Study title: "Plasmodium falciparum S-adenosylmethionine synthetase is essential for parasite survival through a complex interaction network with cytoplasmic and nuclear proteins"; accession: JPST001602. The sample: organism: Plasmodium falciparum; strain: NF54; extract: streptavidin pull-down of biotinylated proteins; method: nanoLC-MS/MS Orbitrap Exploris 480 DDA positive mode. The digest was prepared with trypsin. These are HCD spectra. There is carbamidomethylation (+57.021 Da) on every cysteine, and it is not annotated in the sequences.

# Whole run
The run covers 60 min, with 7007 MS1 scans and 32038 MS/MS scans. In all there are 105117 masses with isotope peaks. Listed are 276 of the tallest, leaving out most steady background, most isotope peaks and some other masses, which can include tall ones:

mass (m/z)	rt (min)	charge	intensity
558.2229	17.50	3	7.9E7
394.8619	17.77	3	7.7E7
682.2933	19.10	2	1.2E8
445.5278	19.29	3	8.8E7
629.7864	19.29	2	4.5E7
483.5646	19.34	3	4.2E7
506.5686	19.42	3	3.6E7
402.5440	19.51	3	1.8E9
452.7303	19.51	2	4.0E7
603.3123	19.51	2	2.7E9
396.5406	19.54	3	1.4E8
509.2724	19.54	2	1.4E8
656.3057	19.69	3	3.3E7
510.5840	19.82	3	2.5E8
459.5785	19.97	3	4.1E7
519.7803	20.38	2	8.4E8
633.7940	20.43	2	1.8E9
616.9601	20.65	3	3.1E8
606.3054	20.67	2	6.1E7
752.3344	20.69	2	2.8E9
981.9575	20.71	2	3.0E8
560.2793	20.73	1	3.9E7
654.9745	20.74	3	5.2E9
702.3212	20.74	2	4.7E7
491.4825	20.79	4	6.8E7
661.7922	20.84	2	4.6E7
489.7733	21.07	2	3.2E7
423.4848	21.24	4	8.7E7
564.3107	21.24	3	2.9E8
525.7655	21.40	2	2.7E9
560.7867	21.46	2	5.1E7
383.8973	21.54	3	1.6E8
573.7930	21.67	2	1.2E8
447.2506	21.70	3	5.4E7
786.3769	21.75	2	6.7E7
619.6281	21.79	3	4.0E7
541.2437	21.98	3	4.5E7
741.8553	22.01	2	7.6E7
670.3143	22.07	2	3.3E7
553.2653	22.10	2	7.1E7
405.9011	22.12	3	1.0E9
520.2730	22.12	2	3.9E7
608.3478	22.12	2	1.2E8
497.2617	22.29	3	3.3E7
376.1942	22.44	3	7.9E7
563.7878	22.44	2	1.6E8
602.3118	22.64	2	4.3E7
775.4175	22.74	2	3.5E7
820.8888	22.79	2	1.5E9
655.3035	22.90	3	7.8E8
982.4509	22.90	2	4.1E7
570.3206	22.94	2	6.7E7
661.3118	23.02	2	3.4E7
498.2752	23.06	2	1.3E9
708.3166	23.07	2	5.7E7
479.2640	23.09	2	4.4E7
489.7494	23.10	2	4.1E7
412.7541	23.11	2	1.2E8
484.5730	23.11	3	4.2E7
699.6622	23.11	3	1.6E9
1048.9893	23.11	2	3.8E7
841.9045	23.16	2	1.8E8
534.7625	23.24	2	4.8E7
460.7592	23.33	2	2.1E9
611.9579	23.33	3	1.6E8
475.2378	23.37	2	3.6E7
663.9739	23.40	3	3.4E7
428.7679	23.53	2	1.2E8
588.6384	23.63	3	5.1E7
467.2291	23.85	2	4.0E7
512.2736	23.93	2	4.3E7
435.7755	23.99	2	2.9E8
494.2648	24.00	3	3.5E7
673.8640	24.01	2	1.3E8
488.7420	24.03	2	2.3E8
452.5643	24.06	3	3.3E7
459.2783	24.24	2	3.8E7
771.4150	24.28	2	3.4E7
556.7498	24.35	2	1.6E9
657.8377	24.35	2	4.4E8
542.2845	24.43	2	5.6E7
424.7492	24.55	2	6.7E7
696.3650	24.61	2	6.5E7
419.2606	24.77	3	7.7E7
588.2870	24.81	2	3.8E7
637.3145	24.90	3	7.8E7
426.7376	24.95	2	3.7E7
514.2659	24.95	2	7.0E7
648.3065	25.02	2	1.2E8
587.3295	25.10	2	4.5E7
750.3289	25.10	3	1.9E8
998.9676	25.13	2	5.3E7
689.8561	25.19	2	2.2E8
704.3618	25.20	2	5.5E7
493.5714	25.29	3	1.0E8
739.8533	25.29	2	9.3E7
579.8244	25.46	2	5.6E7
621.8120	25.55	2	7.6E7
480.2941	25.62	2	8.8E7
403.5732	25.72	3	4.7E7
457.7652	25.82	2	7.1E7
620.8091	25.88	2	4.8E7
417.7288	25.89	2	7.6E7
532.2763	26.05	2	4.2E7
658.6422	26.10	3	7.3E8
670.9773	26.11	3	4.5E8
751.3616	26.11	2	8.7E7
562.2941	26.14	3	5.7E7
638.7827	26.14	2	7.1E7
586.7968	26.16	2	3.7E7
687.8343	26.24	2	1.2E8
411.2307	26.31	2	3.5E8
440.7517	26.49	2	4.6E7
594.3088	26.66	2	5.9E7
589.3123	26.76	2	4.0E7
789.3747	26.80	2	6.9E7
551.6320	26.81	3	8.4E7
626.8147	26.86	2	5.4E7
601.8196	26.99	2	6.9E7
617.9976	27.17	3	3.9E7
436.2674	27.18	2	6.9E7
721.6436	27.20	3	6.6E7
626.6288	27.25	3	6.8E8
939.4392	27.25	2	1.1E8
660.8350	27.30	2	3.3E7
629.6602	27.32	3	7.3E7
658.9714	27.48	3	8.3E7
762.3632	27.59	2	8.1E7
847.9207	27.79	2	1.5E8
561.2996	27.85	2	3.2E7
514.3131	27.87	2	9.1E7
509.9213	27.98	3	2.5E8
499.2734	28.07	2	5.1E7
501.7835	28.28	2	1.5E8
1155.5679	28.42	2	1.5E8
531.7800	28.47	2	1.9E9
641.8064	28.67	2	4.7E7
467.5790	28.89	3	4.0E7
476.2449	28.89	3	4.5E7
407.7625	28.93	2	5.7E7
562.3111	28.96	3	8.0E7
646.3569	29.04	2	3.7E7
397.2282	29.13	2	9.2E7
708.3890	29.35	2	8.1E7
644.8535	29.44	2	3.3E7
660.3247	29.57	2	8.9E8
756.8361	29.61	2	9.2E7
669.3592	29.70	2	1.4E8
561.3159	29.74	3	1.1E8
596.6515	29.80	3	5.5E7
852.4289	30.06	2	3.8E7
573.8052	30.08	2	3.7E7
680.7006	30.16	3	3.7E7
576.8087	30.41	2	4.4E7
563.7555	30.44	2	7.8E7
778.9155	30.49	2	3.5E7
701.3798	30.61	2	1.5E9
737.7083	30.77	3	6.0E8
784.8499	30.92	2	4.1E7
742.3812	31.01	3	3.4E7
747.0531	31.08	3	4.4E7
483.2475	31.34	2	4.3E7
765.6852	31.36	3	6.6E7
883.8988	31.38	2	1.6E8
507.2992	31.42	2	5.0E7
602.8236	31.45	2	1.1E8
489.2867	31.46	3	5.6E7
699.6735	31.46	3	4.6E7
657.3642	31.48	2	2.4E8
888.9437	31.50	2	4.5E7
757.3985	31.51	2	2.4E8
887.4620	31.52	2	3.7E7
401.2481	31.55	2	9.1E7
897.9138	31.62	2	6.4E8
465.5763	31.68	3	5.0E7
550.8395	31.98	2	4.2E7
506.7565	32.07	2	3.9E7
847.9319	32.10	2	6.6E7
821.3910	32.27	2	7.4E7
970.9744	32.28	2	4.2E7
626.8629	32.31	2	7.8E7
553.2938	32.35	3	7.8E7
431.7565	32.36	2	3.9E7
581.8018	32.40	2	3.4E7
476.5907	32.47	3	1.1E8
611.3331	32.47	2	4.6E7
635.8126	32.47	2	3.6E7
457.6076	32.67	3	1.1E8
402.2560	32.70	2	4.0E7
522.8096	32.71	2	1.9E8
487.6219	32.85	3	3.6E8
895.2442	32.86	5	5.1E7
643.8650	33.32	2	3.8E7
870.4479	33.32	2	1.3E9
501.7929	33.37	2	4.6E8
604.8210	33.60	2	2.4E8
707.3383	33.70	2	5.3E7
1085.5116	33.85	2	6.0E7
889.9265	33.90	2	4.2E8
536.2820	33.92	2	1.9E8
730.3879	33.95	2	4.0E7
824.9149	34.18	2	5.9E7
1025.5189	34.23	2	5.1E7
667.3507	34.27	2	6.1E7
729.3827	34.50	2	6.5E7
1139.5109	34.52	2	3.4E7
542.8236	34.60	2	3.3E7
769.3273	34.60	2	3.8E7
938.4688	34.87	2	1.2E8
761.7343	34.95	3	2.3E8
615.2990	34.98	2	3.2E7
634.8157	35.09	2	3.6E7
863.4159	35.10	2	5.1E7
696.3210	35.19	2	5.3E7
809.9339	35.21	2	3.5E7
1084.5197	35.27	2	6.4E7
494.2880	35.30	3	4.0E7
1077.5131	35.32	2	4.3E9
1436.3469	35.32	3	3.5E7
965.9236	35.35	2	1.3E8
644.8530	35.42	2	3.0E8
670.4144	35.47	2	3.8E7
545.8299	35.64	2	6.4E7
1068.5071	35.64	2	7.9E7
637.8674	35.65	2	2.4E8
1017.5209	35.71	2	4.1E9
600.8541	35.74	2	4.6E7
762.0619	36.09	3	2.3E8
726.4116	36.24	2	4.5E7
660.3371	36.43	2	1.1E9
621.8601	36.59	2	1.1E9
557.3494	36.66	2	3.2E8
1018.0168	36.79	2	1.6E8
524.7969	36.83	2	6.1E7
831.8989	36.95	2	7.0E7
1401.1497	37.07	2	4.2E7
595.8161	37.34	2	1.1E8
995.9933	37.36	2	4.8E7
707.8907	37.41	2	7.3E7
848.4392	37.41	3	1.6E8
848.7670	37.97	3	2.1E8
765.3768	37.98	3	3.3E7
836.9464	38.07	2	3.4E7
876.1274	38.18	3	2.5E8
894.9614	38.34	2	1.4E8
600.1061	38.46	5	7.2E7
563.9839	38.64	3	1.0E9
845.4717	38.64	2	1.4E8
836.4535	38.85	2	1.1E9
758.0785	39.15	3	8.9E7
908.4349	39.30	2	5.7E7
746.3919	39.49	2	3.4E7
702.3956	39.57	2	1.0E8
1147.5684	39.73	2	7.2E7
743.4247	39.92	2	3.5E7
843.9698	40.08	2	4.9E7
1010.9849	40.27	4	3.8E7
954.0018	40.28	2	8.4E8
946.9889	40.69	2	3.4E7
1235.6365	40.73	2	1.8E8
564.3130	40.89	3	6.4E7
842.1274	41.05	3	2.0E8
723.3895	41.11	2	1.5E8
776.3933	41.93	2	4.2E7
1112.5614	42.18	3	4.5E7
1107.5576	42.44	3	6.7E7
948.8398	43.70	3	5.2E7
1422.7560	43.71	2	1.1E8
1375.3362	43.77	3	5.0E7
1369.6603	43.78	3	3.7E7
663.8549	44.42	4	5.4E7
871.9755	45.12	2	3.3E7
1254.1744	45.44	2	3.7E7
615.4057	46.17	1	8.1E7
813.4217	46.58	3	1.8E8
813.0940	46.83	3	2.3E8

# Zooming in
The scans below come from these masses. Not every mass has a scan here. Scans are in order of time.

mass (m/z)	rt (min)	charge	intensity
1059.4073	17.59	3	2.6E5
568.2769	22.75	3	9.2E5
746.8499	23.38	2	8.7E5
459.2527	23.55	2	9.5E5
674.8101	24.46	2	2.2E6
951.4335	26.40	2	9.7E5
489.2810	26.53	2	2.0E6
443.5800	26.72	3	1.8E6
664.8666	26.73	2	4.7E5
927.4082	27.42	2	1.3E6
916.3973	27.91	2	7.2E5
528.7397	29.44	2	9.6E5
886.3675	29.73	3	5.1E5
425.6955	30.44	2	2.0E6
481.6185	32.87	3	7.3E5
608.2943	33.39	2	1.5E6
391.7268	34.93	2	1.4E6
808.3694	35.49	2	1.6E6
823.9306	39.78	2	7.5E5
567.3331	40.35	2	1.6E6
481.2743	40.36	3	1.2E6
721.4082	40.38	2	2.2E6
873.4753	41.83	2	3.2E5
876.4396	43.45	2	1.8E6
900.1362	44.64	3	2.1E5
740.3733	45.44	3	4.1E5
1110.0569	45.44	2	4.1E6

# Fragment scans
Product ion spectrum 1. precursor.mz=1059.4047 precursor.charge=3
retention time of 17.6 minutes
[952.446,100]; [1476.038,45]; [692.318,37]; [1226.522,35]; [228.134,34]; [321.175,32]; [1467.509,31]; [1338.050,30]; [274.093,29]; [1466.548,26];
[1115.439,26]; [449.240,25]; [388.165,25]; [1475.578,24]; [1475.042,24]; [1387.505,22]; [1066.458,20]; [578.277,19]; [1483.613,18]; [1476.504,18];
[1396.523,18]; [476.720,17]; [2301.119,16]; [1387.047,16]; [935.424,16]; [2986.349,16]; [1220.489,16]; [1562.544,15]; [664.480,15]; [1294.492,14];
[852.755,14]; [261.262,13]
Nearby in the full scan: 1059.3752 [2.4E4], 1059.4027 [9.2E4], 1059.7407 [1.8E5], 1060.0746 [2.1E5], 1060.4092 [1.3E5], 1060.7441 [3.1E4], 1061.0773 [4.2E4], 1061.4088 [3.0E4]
Fragment matches:
228.13 b2+
321.18 y3+
388.17 b3+
449.24 y4+
476.72 y8++
578.28 y5+
692.32 y6+
935.42 y8-NH3+
952.45 y8+
1115.44 y18++
1226.52 y10+
1466.55 y24-NH3++
1475.04 y24++
1483.61 y12+
Peptide call: NLCDSNNEGNYHCDQECNPYNEQSSK
Assignment confidence: 90%

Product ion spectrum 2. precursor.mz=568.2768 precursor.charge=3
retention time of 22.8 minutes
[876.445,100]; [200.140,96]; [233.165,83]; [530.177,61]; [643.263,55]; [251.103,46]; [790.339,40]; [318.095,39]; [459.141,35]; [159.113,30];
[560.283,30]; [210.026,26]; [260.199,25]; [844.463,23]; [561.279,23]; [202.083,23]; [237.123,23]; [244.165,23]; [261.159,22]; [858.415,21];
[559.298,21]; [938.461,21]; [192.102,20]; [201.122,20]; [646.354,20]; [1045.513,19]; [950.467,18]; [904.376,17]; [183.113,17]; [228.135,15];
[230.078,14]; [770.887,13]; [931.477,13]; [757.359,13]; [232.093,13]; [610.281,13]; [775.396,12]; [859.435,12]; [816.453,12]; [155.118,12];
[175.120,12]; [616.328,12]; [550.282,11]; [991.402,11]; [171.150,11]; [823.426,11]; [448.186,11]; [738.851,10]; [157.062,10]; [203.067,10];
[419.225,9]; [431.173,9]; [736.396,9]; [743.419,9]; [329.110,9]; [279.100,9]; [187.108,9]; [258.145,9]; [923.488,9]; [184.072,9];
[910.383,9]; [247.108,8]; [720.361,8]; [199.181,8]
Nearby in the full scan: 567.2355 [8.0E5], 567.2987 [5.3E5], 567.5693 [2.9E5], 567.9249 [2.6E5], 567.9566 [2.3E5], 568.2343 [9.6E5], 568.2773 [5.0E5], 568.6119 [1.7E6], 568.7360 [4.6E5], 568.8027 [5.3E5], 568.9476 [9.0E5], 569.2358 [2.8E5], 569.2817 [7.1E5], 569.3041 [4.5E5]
Fragment matches:
200.14 a2+
228.14 b2+
244.17 y2+
616.33 y5+
816.45 y7+
931.48 y8+
1045.51 y9+
Peptide call: NISDDINDSIDEKPK
Assignment confidence: 90%
Further peaks fit a co-eluting peptide: FITENLNASK (2+, m/z 568.80): b2+ 261.16, y4+ 419.23, y6+ 646.35, y7+ 775.40, y8+ 876.45

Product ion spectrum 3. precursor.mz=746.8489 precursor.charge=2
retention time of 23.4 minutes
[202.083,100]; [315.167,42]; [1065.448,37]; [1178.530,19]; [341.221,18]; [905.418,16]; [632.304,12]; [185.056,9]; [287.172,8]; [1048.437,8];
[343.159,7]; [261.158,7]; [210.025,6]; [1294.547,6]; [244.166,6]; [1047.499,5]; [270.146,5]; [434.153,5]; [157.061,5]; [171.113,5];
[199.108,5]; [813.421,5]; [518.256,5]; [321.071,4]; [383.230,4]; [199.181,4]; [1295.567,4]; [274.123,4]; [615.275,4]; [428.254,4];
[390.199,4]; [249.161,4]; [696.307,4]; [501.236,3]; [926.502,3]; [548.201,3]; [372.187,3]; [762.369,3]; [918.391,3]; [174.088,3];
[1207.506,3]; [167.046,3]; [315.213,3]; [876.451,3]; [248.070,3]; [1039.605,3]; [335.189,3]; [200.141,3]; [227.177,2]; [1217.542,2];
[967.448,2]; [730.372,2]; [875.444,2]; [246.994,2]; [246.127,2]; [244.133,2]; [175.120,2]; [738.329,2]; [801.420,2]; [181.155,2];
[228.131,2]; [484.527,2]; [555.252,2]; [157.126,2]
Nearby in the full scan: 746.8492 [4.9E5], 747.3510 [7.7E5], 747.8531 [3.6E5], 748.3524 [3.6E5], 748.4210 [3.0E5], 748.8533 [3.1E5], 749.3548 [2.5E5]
Fragment matches:
174.09 a2+
185.06 b2-NH3+
199.18 internal-II-CO
202.08 b2+
227.18 internal-II
244.13 y2-NH3+
246.13 internal-IC-CO
261.16 y2+
274.12 internal-IC
287.17 a3+
315.17 b3+
321.07 internal-CC
341.22 internal-NII
372.19 y3-H2O+
390.20 y3+
428.25 b4+
434.15 internal-ICC
501.24 y4-NH3+
518.26 y4+
548.20 internal-CCIN
615.28 y5-NH3+
632.30 y5+
738.33 p-NH3++
905.42 y7+
1065.45 y8+
1178.53 y9+
Peptide call: SNIICCINQENK
Assignment confidence: 99%

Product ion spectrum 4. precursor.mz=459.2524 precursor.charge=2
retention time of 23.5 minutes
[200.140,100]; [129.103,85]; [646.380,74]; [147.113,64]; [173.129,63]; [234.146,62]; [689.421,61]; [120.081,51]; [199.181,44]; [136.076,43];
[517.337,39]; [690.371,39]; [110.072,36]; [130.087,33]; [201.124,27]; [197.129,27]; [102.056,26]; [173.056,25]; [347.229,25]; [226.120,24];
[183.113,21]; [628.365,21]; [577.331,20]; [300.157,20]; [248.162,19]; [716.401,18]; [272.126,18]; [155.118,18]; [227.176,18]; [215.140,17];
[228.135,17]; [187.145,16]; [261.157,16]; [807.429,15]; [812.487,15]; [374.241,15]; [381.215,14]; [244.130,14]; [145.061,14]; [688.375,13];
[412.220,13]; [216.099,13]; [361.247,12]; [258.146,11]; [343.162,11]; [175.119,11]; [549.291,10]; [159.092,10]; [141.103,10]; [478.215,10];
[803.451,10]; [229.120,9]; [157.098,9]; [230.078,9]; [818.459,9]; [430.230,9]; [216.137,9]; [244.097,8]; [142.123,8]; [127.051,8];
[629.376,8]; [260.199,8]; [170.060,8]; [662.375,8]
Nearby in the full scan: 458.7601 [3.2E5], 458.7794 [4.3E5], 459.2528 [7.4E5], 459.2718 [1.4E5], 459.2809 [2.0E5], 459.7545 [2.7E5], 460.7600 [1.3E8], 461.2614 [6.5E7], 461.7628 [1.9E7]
Fragment matches:
102.06 imm. E
129.10 y1-H2O+
130.09 y1-NH3+
145.06 a2+
147.11 y1+
173.06 b2+
216.14 y2-H2O+
234.15 y2+
244.13 a3+
272.13 b3+
300.16 internal-EGI
343.16 internal-GVEG
347.23 y3+
517.34 y5+
628.37 y6-H2O+
646.38 y6+
Peptide call: DGVEGIISK
Assignment confidence: 99%

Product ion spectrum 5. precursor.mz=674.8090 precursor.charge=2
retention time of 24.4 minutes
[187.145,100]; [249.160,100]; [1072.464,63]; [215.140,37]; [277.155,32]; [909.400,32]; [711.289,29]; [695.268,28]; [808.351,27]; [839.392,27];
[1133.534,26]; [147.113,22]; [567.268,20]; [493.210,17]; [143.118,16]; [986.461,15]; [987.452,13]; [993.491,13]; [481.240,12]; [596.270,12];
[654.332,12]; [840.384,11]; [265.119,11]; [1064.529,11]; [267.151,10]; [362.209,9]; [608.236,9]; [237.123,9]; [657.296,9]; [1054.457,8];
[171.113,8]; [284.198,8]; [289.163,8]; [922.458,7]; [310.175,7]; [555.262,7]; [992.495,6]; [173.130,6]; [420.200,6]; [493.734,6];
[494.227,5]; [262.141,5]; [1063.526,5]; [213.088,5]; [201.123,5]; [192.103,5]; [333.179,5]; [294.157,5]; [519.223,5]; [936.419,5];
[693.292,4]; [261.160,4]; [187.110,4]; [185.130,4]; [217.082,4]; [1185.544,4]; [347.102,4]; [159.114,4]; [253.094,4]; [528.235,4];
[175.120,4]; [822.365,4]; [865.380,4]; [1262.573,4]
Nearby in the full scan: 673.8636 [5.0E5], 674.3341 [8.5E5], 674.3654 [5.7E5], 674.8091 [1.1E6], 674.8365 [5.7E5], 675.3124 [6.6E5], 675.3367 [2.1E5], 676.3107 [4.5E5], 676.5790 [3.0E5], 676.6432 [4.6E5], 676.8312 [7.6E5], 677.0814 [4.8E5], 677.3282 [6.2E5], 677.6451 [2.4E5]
Fragment matches:
147.11 y1+
249.16 a2+
262.14 y2+
277.16 b2+
333.18 y3+
347.10 internal-DCA
493.21 y4+
608.24 y5+
695.27 y6+
808.35 y7+
909.40 y8+
1054.46 y9-H2O+
1072.46 y9+
1185.54 y10+
Peptide call: YIYTLSDCADK
Assignment confidence: 99%
Further peaks fit a co-eluting peptide: TIFFKDDGNYK (2+, m/z 674.34): b2+ 215.14, y2+ 310.18, b3+ 362.21, y4+ 481.24, y5+ 596.27, y7+ 839.39, y8+ 986.46, y9+ 1133.53

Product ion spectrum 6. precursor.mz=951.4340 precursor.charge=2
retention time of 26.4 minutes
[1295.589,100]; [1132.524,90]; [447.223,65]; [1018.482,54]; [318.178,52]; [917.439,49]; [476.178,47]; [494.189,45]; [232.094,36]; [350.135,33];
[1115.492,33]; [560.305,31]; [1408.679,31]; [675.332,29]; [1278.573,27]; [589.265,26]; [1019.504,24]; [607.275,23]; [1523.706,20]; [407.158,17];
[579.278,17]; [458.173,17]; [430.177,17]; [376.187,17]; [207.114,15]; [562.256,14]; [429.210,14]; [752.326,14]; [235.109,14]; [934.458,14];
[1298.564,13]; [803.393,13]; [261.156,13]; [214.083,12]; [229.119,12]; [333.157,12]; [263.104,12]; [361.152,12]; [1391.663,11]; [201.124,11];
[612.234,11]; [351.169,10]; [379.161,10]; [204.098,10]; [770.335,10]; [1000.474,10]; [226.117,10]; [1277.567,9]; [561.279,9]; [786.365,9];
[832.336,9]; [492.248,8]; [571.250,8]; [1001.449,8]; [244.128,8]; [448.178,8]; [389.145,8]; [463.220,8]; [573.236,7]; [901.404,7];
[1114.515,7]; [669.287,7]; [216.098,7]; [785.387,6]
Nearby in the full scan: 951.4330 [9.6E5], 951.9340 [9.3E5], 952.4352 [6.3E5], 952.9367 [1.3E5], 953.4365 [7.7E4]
Fragment matches:
201.12 internal-DL-CO
204.10 a3+
207.11 internal-SF-CO
214.08 b3-H2O+
216.10 internal-NT
229.12 internal-DL
232.09 b3+
235.11 internal-SF
244.13 y2-NH3+
261.16 y2+
263.10 internal-FD
318.18 y3+
350.14 internal-SFD
351.17 a4+
361.15 b4-H2O+
376.19 internal-FDL
379.16 b4+
407.16 internal-GSFD
429.21 y4-H2O+
447.22 y4+
463.22 internal-SFDL
476.18 b5-H2O+
492.25 internal-LYNT
494.19 b5+
560.31 y5+
579.28 a6+
589.27 b6-H2O+
607.28 b6+
675.33 y6+
752.33 b7-H2O+
770.34 b7+
785.39 y7-H2O+
786.37 y7-NH3+
803.39 y7+
917.44 y8+
1000.47 y9-H2O+
1001.45 y9-NH3+
1018.48 y9+
1114.52 y10-H2O+
1115.49 y10-NH3+
1132.52 y10+
1277.57 y11-H2O+
1278.57 y11-NH3+
1295.59 y11+
1391.66 y12-NH3+
1408.68 y12+
1523.71 y13+
Peptide call: SGSFDLYNTNQDIEGNK
Assignment confidence: 99%

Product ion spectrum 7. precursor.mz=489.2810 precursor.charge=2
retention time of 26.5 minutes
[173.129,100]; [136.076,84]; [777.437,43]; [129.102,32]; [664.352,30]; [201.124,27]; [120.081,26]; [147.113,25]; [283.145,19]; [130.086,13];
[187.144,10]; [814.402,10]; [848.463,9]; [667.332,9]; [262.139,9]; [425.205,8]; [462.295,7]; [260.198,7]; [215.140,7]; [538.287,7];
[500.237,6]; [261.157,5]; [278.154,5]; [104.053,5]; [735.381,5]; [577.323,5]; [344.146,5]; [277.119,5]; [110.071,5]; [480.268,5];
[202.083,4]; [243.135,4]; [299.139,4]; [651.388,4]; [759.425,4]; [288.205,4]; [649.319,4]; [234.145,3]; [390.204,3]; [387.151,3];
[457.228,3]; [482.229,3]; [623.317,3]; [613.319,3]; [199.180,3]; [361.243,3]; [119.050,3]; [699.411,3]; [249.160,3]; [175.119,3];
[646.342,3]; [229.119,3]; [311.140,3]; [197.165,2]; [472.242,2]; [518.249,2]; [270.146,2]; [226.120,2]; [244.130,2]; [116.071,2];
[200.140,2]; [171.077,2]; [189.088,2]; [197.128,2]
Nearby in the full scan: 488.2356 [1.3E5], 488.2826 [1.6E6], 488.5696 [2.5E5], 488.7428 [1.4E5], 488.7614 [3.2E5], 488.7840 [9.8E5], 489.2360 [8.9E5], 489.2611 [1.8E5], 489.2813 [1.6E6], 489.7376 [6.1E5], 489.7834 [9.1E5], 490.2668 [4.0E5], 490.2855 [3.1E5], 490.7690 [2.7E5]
Fragment matches:
129.10 y1-H2O+
130.09 y1-NH3+
147.11 y1+
173.13 a2+
187.14 internal-TL-CO
197.13 internal-TL-H2O
201.12 b2+
215.14 internal-TL
260.20 y2+
361.24 y3+
462.30 y4+
577.32 y5+
646.34 y6-H2O+
664.35 y6+
759.43 y7-H2O+
777.44 y7+
Peptide call: SLLSDTTLK
Assignment confidence: 99%

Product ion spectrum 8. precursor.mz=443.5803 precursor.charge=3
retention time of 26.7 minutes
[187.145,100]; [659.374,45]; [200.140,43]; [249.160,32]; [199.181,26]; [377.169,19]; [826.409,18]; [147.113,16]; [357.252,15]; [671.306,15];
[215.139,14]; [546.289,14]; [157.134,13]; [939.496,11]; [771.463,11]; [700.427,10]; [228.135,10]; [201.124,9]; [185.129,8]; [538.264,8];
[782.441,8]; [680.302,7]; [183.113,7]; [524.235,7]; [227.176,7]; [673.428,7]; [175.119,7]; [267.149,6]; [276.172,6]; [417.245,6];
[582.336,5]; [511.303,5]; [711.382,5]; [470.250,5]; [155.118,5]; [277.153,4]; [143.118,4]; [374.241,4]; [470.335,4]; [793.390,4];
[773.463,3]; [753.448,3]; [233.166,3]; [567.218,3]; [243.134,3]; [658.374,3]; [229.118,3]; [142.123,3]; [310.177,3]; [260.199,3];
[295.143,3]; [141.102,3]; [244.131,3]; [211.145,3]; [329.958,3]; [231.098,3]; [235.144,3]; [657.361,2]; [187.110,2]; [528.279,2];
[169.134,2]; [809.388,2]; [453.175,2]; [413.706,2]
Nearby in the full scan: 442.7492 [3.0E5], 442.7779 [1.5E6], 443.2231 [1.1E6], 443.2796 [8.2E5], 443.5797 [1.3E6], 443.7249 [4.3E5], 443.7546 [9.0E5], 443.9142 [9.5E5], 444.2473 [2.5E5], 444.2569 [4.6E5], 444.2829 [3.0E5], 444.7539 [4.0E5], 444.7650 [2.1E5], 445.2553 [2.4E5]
Fragment matches:
147.11 y1+
249.16 a2+
260.20 y2+
277.15 b2+
374.24 y3+
413.71 y7++
470.25 y8++
511.30 y4+
582.34 y5+
711.38 y6+
809.39 y7-NH3+
826.41 y7+
939.50 y8+
Peptide call: YIILDEAHNIK
Assignment confidence: 99%
Further peaks fit a co-eluting peptide: IATELPLK (2+, m/z 442.78): b2+ 185.13, y3+ 357.25, y4+ 470.34, y6+ 700.43, y7+ 771.46

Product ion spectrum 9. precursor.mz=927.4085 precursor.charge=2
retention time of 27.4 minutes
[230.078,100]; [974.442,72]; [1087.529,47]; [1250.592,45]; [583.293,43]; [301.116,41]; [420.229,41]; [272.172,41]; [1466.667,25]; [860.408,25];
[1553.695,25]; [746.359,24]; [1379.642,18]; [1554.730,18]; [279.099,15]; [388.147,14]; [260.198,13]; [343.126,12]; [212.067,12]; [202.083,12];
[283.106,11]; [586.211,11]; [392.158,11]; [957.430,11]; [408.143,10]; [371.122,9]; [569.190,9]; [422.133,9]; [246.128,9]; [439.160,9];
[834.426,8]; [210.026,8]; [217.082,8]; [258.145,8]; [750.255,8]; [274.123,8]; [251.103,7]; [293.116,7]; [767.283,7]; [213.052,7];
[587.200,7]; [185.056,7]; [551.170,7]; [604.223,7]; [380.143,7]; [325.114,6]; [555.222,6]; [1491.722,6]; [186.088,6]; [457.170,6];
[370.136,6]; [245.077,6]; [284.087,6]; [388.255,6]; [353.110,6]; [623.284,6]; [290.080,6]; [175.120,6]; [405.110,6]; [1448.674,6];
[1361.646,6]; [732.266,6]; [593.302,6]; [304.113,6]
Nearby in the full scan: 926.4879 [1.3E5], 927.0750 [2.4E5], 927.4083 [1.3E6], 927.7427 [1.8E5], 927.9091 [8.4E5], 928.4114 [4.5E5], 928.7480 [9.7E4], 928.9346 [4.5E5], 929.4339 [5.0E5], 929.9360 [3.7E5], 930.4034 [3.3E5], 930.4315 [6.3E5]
Fragment matches:
186.09 internal-NA
202.08 a2+
212.07 b2-H2O+
213.05 b2-NH3+
217.08 internal-SE
230.08 b2+
246.13 internal-CI-CO
260.20 y2+
274.12 internal-CI
283.11 b3-H2O+
284.09 b3-NH3+
293.12 internal-EY
301.12 b3+
304.11 internal-SSE
370.14 b4-H2O+
371.12 b4-NH3+
380.14 internal-SEY
388.15 b4+
392.16 internal-NNY
420.23 y3+
457.17 b5-H2O+
555.22 internal-NNYY
583.29 y4+
586.21 b6-H2O+
587.20 b6-NH3+
604.22 b6+
746.36 y5+
750.26 b7-NH3+
767.28 b7+
860.41 y6+
974.44 y7+
1087.53 y8+
1250.59 y9+
1379.64 y10+
1466.67 y11+
1553.70 y12+
Peptide call: DNASSEYINNYYCIK
Assignment confidence: 99%

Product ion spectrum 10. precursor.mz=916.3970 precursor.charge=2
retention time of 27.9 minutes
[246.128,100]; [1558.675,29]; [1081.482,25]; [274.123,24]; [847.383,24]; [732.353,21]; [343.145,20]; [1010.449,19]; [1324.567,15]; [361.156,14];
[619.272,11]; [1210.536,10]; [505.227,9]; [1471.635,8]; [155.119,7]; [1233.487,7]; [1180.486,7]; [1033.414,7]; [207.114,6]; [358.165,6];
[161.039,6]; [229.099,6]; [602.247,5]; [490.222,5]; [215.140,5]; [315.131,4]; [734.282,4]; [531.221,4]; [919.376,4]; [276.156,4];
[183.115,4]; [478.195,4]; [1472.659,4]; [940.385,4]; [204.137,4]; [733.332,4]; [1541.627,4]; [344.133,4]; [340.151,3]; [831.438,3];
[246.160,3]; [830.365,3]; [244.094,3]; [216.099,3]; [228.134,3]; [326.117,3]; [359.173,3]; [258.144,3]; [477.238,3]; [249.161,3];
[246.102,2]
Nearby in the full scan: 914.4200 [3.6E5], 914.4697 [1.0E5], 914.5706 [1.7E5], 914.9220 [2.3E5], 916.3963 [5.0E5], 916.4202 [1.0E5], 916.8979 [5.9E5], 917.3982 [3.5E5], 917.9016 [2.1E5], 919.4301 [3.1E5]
Fragment matches:
216.10 internal-NE-CO
228.13 internal-LN
244.09 internal-NE
246.13 a2+
258.14 y2-H2O+
274.12 b2+
276.16 y2+
315.13 internal-NEA
343.15 b3-H2O+
361.16 b3+
478.20 internal-SFNE
505.23 y4+
602.25 y5-NH3+
619.27 y5+
732.35 y6+
734.28 b6-NH3+
830.37 y7-NH3+
847.38 y7+
1010.45 y8+
1081.48 y9+
1210.54 y10+
1324.57 y11+
1471.64 y12+
1541.63 y13-NH3+
1558.68 y13+
Peptide call: CISFNEAYDLNNDEK
Assignment confidence: 99%

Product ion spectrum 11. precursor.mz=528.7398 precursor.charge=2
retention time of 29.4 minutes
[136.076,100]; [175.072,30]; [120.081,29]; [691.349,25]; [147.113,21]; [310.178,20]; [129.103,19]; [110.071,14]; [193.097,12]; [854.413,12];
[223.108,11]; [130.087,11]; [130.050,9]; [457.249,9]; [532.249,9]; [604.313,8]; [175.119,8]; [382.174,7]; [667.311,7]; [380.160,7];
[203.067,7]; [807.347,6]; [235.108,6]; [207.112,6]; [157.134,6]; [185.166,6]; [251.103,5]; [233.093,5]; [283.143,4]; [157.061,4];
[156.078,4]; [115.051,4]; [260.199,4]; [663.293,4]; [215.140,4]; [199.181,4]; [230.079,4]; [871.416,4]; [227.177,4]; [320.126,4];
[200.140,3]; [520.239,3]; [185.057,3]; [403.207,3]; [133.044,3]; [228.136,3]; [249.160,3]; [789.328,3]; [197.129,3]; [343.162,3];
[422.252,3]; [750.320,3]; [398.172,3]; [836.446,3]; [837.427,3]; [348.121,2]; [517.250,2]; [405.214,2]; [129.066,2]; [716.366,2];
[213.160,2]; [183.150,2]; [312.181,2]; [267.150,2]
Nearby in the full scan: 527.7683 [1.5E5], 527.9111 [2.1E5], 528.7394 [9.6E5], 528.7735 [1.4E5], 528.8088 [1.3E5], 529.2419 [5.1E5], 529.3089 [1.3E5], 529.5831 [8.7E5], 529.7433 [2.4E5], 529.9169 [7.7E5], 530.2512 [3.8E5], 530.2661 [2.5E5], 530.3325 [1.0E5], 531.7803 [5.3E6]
Fragment matches:
120.08 imm. F
129.10 y1-H2O+
130.09 y1-NH3+
136.08 imm. Y
147.11 y1+
175.07 a2+
185.06 b2-H2O+
203.07 b2+
207.11 internal-SF-CO
223.11 internal-SY-CO
233.09 internal-SY-H2O
235.11 internal-SF
251.10 internal-SY
310.18 y2+
348.12 b3-H2O+
380.16 internal-YSF-H2O
398.17 internal-YSF
457.25 y3+
604.31 y4+
691.35 y5+
854.41 y6+
Peptide call: DSYSFFYK
Assignment confidence: 99%
Further peaks fit a co-eluting peptide: KFEDFLGSMENNR (3+, m/z 529.58): y1+ 175.12, y3+ 403.21, b3+ 405.21, y4+ 532.25, y5+ 663.29, b5+ 667.31, y6+ 750.32, y7+ 807.35

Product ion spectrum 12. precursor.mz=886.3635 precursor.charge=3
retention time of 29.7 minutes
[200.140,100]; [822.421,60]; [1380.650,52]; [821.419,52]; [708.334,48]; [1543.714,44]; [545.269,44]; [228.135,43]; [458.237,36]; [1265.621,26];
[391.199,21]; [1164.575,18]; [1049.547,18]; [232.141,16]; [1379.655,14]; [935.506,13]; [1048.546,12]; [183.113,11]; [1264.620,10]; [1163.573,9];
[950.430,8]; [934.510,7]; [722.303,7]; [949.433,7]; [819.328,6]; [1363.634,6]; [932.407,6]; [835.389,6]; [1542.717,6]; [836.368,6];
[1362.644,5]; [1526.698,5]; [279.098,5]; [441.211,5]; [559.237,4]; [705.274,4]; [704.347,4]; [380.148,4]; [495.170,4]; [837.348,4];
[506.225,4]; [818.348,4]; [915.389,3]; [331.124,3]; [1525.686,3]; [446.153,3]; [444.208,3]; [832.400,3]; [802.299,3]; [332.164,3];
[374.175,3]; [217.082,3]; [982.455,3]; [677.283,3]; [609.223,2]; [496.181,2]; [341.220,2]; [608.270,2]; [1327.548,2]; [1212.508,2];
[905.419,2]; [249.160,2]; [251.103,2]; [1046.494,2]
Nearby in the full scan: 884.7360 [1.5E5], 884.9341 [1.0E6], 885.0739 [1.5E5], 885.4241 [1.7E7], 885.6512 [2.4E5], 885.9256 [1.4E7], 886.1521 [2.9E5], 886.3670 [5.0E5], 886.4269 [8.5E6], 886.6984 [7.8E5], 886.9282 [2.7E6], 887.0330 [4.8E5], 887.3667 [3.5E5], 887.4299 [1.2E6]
Fragment matches:
331.12 a3+
704.35 y6+
835.39 y7+
982.46 y8+
1212.51 y10+
1327.55 y11+
Peptide call: ENDENKNVEEEDDDFMDAIEEK
Assignment confidence: 60%
Further peaks fit a co-eluting peptide: NLYDTDNIIYSPEGR (2+, m/z 885.42): b2+ 228.14, y2+ 232.14, b3+ 391.20, y4+ 458.24, b4+ 506.23, y5+ 545.27, y6+ 708.33, b6+ 722.30, y7+ 821.42, b8+ 949.43, y9+ 1048.55, y10+ 1163.57, y11+ 1264.62, y13+ 1542.72

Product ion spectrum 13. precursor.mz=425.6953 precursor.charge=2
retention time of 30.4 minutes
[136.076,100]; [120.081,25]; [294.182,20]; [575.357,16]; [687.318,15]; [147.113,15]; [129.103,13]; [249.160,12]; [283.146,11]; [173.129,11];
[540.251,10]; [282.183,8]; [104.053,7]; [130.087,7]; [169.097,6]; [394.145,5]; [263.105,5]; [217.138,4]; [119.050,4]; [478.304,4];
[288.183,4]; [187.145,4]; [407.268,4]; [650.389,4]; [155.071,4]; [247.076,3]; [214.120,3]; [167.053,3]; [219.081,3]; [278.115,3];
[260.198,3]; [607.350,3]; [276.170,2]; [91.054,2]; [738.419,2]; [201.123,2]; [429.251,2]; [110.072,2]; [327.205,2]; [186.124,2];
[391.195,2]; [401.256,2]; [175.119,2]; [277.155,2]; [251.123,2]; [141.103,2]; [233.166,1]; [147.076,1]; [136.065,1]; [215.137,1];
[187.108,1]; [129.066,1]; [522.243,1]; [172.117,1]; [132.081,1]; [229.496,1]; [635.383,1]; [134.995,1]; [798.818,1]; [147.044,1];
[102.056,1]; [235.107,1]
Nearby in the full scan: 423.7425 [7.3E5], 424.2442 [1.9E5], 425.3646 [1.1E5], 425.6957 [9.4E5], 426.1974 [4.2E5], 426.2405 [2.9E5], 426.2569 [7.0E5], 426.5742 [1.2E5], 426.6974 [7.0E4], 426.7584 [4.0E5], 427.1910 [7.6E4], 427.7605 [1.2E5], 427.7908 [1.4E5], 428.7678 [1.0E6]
Fragment matches: no ion series assigned
Peptide call: not identified

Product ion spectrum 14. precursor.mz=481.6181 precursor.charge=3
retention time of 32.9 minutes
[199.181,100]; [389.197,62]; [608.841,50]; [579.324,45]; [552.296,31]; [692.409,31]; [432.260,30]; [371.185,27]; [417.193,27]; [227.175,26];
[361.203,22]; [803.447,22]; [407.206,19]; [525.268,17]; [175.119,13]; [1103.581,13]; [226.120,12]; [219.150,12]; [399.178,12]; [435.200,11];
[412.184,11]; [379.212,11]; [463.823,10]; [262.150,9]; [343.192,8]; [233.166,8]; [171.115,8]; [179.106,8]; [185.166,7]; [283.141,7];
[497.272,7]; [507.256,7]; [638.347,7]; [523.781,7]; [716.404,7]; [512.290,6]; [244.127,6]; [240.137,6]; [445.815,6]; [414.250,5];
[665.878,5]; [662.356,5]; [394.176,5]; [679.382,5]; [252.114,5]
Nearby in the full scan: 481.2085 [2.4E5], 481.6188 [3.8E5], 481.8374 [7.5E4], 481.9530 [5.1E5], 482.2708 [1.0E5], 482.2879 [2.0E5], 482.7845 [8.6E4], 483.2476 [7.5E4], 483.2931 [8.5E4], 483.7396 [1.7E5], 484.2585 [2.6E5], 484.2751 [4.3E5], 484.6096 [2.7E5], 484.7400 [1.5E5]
Fragment matches:
171.12 internal-IG
175.12 y1+
199.18 a2+
227.18 b2+
244.13 internal-DK
262.15 y2+
412.18 internal-GDKE(-18.01)
414.25 y4-H2O+
432.26 y4+
523.78 y9++
552.30 y10++
579.32 y5+
608.84 y11++
692.41 y6+
803.45 y7+
1103.58 y10+
Peptide call: LIIGDKE(-18.01)IFGISR
Assignment confidence: 65%
Could also be: LIIGD(-18.01)KEIFGISR (20%)

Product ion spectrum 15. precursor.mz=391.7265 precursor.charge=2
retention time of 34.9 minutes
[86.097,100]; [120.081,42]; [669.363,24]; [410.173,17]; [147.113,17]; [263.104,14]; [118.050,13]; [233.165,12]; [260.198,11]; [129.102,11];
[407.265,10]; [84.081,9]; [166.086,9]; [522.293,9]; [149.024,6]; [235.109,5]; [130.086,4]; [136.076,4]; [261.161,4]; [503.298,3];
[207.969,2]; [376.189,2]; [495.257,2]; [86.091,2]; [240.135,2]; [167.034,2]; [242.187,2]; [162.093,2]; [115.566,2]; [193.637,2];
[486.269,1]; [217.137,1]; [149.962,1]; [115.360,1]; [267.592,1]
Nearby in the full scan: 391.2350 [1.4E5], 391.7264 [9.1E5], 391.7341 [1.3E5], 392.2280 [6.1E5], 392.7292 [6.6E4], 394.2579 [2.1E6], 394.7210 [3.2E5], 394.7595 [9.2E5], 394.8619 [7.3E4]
Fragment matches: no ion series assigned
Peptide call: none found

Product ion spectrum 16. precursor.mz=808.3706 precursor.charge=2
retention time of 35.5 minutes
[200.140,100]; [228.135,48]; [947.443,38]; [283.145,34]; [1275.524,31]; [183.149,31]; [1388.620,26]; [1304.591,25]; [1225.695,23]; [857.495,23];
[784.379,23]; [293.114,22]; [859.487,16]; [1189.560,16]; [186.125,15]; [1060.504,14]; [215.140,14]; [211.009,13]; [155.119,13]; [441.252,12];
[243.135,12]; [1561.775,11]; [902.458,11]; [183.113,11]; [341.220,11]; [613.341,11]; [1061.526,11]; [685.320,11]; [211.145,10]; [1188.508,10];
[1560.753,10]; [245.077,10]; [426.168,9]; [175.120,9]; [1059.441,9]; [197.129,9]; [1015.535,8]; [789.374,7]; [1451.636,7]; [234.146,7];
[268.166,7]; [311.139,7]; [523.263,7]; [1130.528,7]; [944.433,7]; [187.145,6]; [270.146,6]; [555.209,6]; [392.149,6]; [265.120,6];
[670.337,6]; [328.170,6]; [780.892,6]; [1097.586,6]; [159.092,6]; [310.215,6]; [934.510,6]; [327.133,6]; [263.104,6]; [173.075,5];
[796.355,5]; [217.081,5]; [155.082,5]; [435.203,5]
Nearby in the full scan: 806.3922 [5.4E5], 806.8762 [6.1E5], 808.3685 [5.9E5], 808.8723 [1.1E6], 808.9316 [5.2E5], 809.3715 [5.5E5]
Fragment matches:
200.14 a2+
228.14 b2+
341.22 b3+
392.15 internal-EDF
441.25 y3+
685.32 y5+
796.36 y6-NH3+
944.43 y7+
1059.44 y8+
1188.51 y9+
1275.52 y10+
1388.62 y11+
1451.64 b12-H2O+
Peptide call: NILSEDMQEDFFK
Assignment confidence: 95%
Further peaks fit a co-eluting peptide: YFDELYNFANYR (2+, m/z 807.86): y1+ 175.12, b2+ 311.14, b3+ 426.17, y4+ 523.26, b4+ 555.21, y5+ 670.34, y6+ 784.38, y7+ 947.44, y10+ 1304.59

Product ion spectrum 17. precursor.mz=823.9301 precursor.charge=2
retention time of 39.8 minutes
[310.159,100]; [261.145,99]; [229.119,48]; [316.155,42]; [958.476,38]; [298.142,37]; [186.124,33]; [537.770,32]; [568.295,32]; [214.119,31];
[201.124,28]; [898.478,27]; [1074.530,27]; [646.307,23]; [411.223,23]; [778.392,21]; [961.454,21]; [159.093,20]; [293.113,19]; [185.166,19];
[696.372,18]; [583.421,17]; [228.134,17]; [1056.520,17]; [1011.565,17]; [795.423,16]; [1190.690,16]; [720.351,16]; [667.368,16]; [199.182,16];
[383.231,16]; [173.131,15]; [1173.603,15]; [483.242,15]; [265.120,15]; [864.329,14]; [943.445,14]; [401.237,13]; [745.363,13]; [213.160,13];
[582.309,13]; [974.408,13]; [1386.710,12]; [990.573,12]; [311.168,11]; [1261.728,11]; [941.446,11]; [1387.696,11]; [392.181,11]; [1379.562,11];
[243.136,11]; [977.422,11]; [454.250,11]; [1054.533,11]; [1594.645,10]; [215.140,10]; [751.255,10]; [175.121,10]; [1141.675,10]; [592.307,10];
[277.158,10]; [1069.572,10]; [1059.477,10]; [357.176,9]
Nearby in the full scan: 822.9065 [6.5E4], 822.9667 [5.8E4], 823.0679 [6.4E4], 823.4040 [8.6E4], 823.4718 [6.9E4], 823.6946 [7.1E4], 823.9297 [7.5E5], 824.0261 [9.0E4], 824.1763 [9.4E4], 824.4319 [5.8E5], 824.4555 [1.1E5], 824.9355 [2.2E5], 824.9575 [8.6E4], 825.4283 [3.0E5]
Fragment matches:
201.12 a2+
229.12 b2+
243.14 y2-H2O+
261.15 y2+
298.14 b3-H2O+
316.16 b3+
411.22 b4-H2O+
537.77 b7++
568.30 internal-K(+226.08)VN
582.31 internal-QK(+226.08)V
592.31 b5+
646.31 internal-YQK(+226.08)
720.35 b6+
1056.52 b7-H2O+
1074.53 b7+
1173.60 b8+
1386.71 b10+
Peptide call: IDSIYQK(+226.08)VNVLE
Assignment confidence: 90%

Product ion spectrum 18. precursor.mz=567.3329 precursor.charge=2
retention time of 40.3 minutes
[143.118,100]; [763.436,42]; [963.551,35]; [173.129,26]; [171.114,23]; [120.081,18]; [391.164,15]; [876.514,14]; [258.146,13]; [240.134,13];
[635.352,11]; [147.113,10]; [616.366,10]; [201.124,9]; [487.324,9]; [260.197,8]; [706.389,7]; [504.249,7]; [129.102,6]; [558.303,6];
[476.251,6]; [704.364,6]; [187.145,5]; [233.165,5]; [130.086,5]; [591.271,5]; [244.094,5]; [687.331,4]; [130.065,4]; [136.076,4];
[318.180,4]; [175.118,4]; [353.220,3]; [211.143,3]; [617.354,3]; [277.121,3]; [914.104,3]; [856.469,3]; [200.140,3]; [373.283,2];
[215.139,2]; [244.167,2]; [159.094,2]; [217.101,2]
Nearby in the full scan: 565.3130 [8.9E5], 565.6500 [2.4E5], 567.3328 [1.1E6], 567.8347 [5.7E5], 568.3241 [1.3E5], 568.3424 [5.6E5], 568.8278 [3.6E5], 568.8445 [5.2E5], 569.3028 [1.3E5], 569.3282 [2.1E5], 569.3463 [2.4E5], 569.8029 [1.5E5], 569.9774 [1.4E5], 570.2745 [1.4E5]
Fragment matches:
120.08 imm. F
129.10 y1-H2O+
130.09 y1-NH3+
143.12 a2+
147.11 y1+
171.11 b2+
173.13 internal-IS-CO
201.12 internal-IS
240.13 b3-H2O+
244.09 internal-EN
258.15 b3+
260.20 y2+
277.12 internal-FE
353.22 b4-H2O+
373.28 y3+
391.16 internal-FEN
487.32 y4+
504.25 internal-LFEN
616.37 y5+
763.44 y6+
876.51 y7+
963.55 y8+
Peptide call: GISLFENILK
Assignment confidence: 99%

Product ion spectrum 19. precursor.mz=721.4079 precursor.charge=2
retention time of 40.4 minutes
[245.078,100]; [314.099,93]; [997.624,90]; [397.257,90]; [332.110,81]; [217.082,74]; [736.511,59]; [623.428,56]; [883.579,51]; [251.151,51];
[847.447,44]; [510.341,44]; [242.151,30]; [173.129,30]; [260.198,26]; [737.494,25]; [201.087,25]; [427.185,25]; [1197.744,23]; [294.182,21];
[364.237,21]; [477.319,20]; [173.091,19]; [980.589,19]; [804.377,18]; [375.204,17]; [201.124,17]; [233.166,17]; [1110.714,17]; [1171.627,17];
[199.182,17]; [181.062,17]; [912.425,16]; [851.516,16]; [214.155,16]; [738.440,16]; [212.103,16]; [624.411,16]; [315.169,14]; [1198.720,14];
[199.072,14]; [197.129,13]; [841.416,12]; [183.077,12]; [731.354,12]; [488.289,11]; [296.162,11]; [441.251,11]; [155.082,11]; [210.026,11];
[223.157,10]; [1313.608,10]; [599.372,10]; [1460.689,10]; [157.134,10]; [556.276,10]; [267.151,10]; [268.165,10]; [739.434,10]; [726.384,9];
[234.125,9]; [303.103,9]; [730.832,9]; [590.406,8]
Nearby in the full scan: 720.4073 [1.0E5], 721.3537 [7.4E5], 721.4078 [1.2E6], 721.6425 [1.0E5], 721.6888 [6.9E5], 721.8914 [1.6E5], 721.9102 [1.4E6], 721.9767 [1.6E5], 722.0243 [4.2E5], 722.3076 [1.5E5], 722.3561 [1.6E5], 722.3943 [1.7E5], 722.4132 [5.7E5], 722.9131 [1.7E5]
Fragment matches:
173.13 internal-SL-CO
201.12 internal-SL
217.08 a2+
223.16 internal-IH-CO
245.08 b2+
251.15 internal-IH
260.20 y2+
314.10 b3-H2O+
315.17 internal-SLN
332.11 b3+
364.24 internal-LIH
375.20 internal-LNF
397.26 y3+
427.19 b4-H2O+
477.32 internal-LLIH
488.29 internal-LNFL
510.34 y4+
599.37 y10++
623.43 y5+
736.51 y6+
883.58 y7+
980.59 y8-NH3+
997.62 y8+
1110.71 y9+
1197.74 y10+
Peptide call: DESLNFLLIHLK
Assignment confidence: 99%
Further peaks fit a co-eluting peptide: EAIQIFFDDNKDAVDFFK (3+, m/z 721.35): b2+ 201.09, y2+ 294.18, y3+ 441.25, y4+ 556.28, y6+ 726.38, y7+ 841.42, y11+ 1313.61

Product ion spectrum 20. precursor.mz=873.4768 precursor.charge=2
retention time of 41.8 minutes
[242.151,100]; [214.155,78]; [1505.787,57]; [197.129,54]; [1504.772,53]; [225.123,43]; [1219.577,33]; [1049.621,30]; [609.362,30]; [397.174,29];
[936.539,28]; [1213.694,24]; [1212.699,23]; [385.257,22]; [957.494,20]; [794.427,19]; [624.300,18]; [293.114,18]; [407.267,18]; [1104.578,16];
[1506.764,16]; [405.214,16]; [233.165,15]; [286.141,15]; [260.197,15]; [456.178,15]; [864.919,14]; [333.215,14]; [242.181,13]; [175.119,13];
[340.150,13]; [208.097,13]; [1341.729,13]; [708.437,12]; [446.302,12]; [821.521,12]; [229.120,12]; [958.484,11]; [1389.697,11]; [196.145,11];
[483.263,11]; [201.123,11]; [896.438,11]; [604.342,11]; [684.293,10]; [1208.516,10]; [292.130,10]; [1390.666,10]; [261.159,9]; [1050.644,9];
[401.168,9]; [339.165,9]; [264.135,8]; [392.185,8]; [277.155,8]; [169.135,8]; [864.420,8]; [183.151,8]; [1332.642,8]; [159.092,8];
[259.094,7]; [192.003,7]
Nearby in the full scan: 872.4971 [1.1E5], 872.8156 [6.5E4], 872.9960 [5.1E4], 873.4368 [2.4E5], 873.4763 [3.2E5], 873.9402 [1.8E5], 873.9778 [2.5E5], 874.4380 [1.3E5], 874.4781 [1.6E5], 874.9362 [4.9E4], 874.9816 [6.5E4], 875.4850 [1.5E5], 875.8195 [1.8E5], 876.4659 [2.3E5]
Fragment matches:
214.16 a2+
225.12 b2-NH3+
242.15 b2+
333.22 y3+
392.19 internal-YLD
405.21 b3+
446.30 y4+
456.18 internal-YEY
609.36 y5+
708.44 y6+
821.52 y7+
936.54 y8+
1049.62 y9+
1212.70 y10+
1213.69 y10+ 13C
1341.73 y11+
1504.77 y12+
1505.79 y12+ 13C
Peptide call: IQYEYLDIVYLSVK
Assignment confidence: 99%
Further peaks fit a co-eluting peptide: QIDGLDFYNCIFLK (2+, m/z 873.44): y2+ 260.20, y3+ 407.27, y6+ 794.43, y7+ 957.49, y11+ 1389.70

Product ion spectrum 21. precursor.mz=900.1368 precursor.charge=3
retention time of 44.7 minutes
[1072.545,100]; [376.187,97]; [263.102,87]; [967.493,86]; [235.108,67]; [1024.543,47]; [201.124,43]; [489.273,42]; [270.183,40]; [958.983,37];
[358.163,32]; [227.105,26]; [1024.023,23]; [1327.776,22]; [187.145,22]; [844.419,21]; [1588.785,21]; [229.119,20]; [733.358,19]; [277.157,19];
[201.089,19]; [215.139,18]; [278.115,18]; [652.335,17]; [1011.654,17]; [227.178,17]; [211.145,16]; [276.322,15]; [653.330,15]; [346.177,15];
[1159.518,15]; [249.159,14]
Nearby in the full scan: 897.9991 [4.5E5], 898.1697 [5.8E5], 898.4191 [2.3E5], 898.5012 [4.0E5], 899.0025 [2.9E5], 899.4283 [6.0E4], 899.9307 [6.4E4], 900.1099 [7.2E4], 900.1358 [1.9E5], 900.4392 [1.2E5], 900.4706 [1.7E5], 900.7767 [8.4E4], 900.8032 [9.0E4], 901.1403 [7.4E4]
Fragment matches:
187.15 internal-TI-CO
211.15 internal-IP
215.14 internal-TI
235.11 a2+
263.10 b2+
346.18 internal-PTF
376.19 b3+
489.27 b4+
652.34 b5+
733.36 y6+
958.98 y17-NH3++
967.49 y17++
1024.02 y18++
1072.55 y9+
1588.79 y14+
Peptide call: DFLLYIPTFTNSTIPEIAEKEEK
Assignment confidence: 90%

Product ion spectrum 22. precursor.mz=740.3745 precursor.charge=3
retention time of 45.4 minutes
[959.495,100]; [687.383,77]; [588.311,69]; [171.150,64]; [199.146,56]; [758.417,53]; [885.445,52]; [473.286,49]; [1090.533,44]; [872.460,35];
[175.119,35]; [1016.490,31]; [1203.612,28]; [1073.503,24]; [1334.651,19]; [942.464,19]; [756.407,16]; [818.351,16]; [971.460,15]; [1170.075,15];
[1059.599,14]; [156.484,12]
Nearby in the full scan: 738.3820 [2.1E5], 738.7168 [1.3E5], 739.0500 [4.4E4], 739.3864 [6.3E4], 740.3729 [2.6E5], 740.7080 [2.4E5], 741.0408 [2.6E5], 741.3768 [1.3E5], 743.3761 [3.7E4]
Fragment matches:
171.15 a2+
175.12 y1+
199.15 b2+
473.29 y4+
588.31 y5+
687.38 y6+
756.41 b8+
758.42 y7+
872.46 y8+
885.45 b9+
942.46 y9-NH3+
959.50 y9+
1016.49 b10+
1073.50 y10-NH3+
1090.53 y10+
1203.61 y11+
1334.65 y12+
Peptide call: VVLGAGCVEMLMSNAVDNLAR
Assignment confidence: 99%

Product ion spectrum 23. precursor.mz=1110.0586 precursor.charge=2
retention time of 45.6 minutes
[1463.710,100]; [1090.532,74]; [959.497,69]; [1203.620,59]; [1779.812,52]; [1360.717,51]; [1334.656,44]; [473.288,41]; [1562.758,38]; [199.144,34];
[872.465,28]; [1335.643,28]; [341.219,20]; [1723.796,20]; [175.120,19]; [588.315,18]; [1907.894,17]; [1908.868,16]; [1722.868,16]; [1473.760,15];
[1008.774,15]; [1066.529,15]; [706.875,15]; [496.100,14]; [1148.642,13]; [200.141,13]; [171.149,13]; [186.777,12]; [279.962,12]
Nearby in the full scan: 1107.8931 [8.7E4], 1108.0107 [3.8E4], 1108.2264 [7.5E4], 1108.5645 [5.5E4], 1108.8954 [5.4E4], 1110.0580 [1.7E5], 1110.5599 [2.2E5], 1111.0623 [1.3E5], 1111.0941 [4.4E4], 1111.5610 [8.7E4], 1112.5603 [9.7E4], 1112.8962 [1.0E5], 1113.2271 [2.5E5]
The same neutral mass as scan 22, in a different charge state and at about the same time. Shared peaks include that scan's y1+, y4+, y5+, y8+, y9+, y10+, y11+ and y12+.
Fragment matches:
171.15 a2+
175.12 y1+
199.14 b2+
341.22 internal-VLGA
473.29 y4+
588.32 y5+
872.47 y8+
959.50 y9+
1090.53 y10+
1203.62 y11+
1334.66 y12+
1463.71 y13+
1562.76 y14+
1779.81 y16+
1907.89 y18+
Peptide call: VVLGAGCVEMLMSNAVDNLAR
Assignment confidence: 99%

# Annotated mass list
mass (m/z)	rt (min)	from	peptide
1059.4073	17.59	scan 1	NLCDSNNEGNYHCDQECNPYNEQSSK
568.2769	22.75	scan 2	NISDDINDSIDEKPK
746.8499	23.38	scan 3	SNIICCINQENK
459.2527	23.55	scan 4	DGVEGIISK
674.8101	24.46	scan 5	YIYTLSDCADK
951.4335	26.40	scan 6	SGSFDLYNTNQDIEGNK
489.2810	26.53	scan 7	SLLSDTTLK
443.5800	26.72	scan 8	YIILDEAHNIK
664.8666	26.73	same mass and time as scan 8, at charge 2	YIILDEAHNIK
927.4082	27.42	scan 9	DNASSEYINNYYCIK
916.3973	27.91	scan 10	CISFNEAYDLNNDEK
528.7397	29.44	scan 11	DSYSFFYK
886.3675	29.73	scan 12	ENDENKNVEEEDDDFMDAIEEK (uncertain)
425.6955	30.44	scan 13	no label
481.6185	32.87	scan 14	LIIGDKE(-18.01)IFGISR (site uncertain)
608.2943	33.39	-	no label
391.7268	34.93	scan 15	no label
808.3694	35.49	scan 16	NILSEDMQEDFFK
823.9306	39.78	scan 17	IDSIYQK(+226.08)VNVLE
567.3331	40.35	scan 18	GISLFENILK
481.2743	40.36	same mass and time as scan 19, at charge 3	DESLNFLLIHLK
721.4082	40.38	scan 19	DESLNFLLIHLK
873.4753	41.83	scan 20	IQYEYLDIVYLSVK
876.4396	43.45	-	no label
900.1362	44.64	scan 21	DFLLYIPTFTNSTIPEIAEKEEK
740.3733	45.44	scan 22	VVLGAGCVEMLMSNAVDNLAR
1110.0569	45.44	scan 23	VVLGAGCVEMLMSNAVDNLAR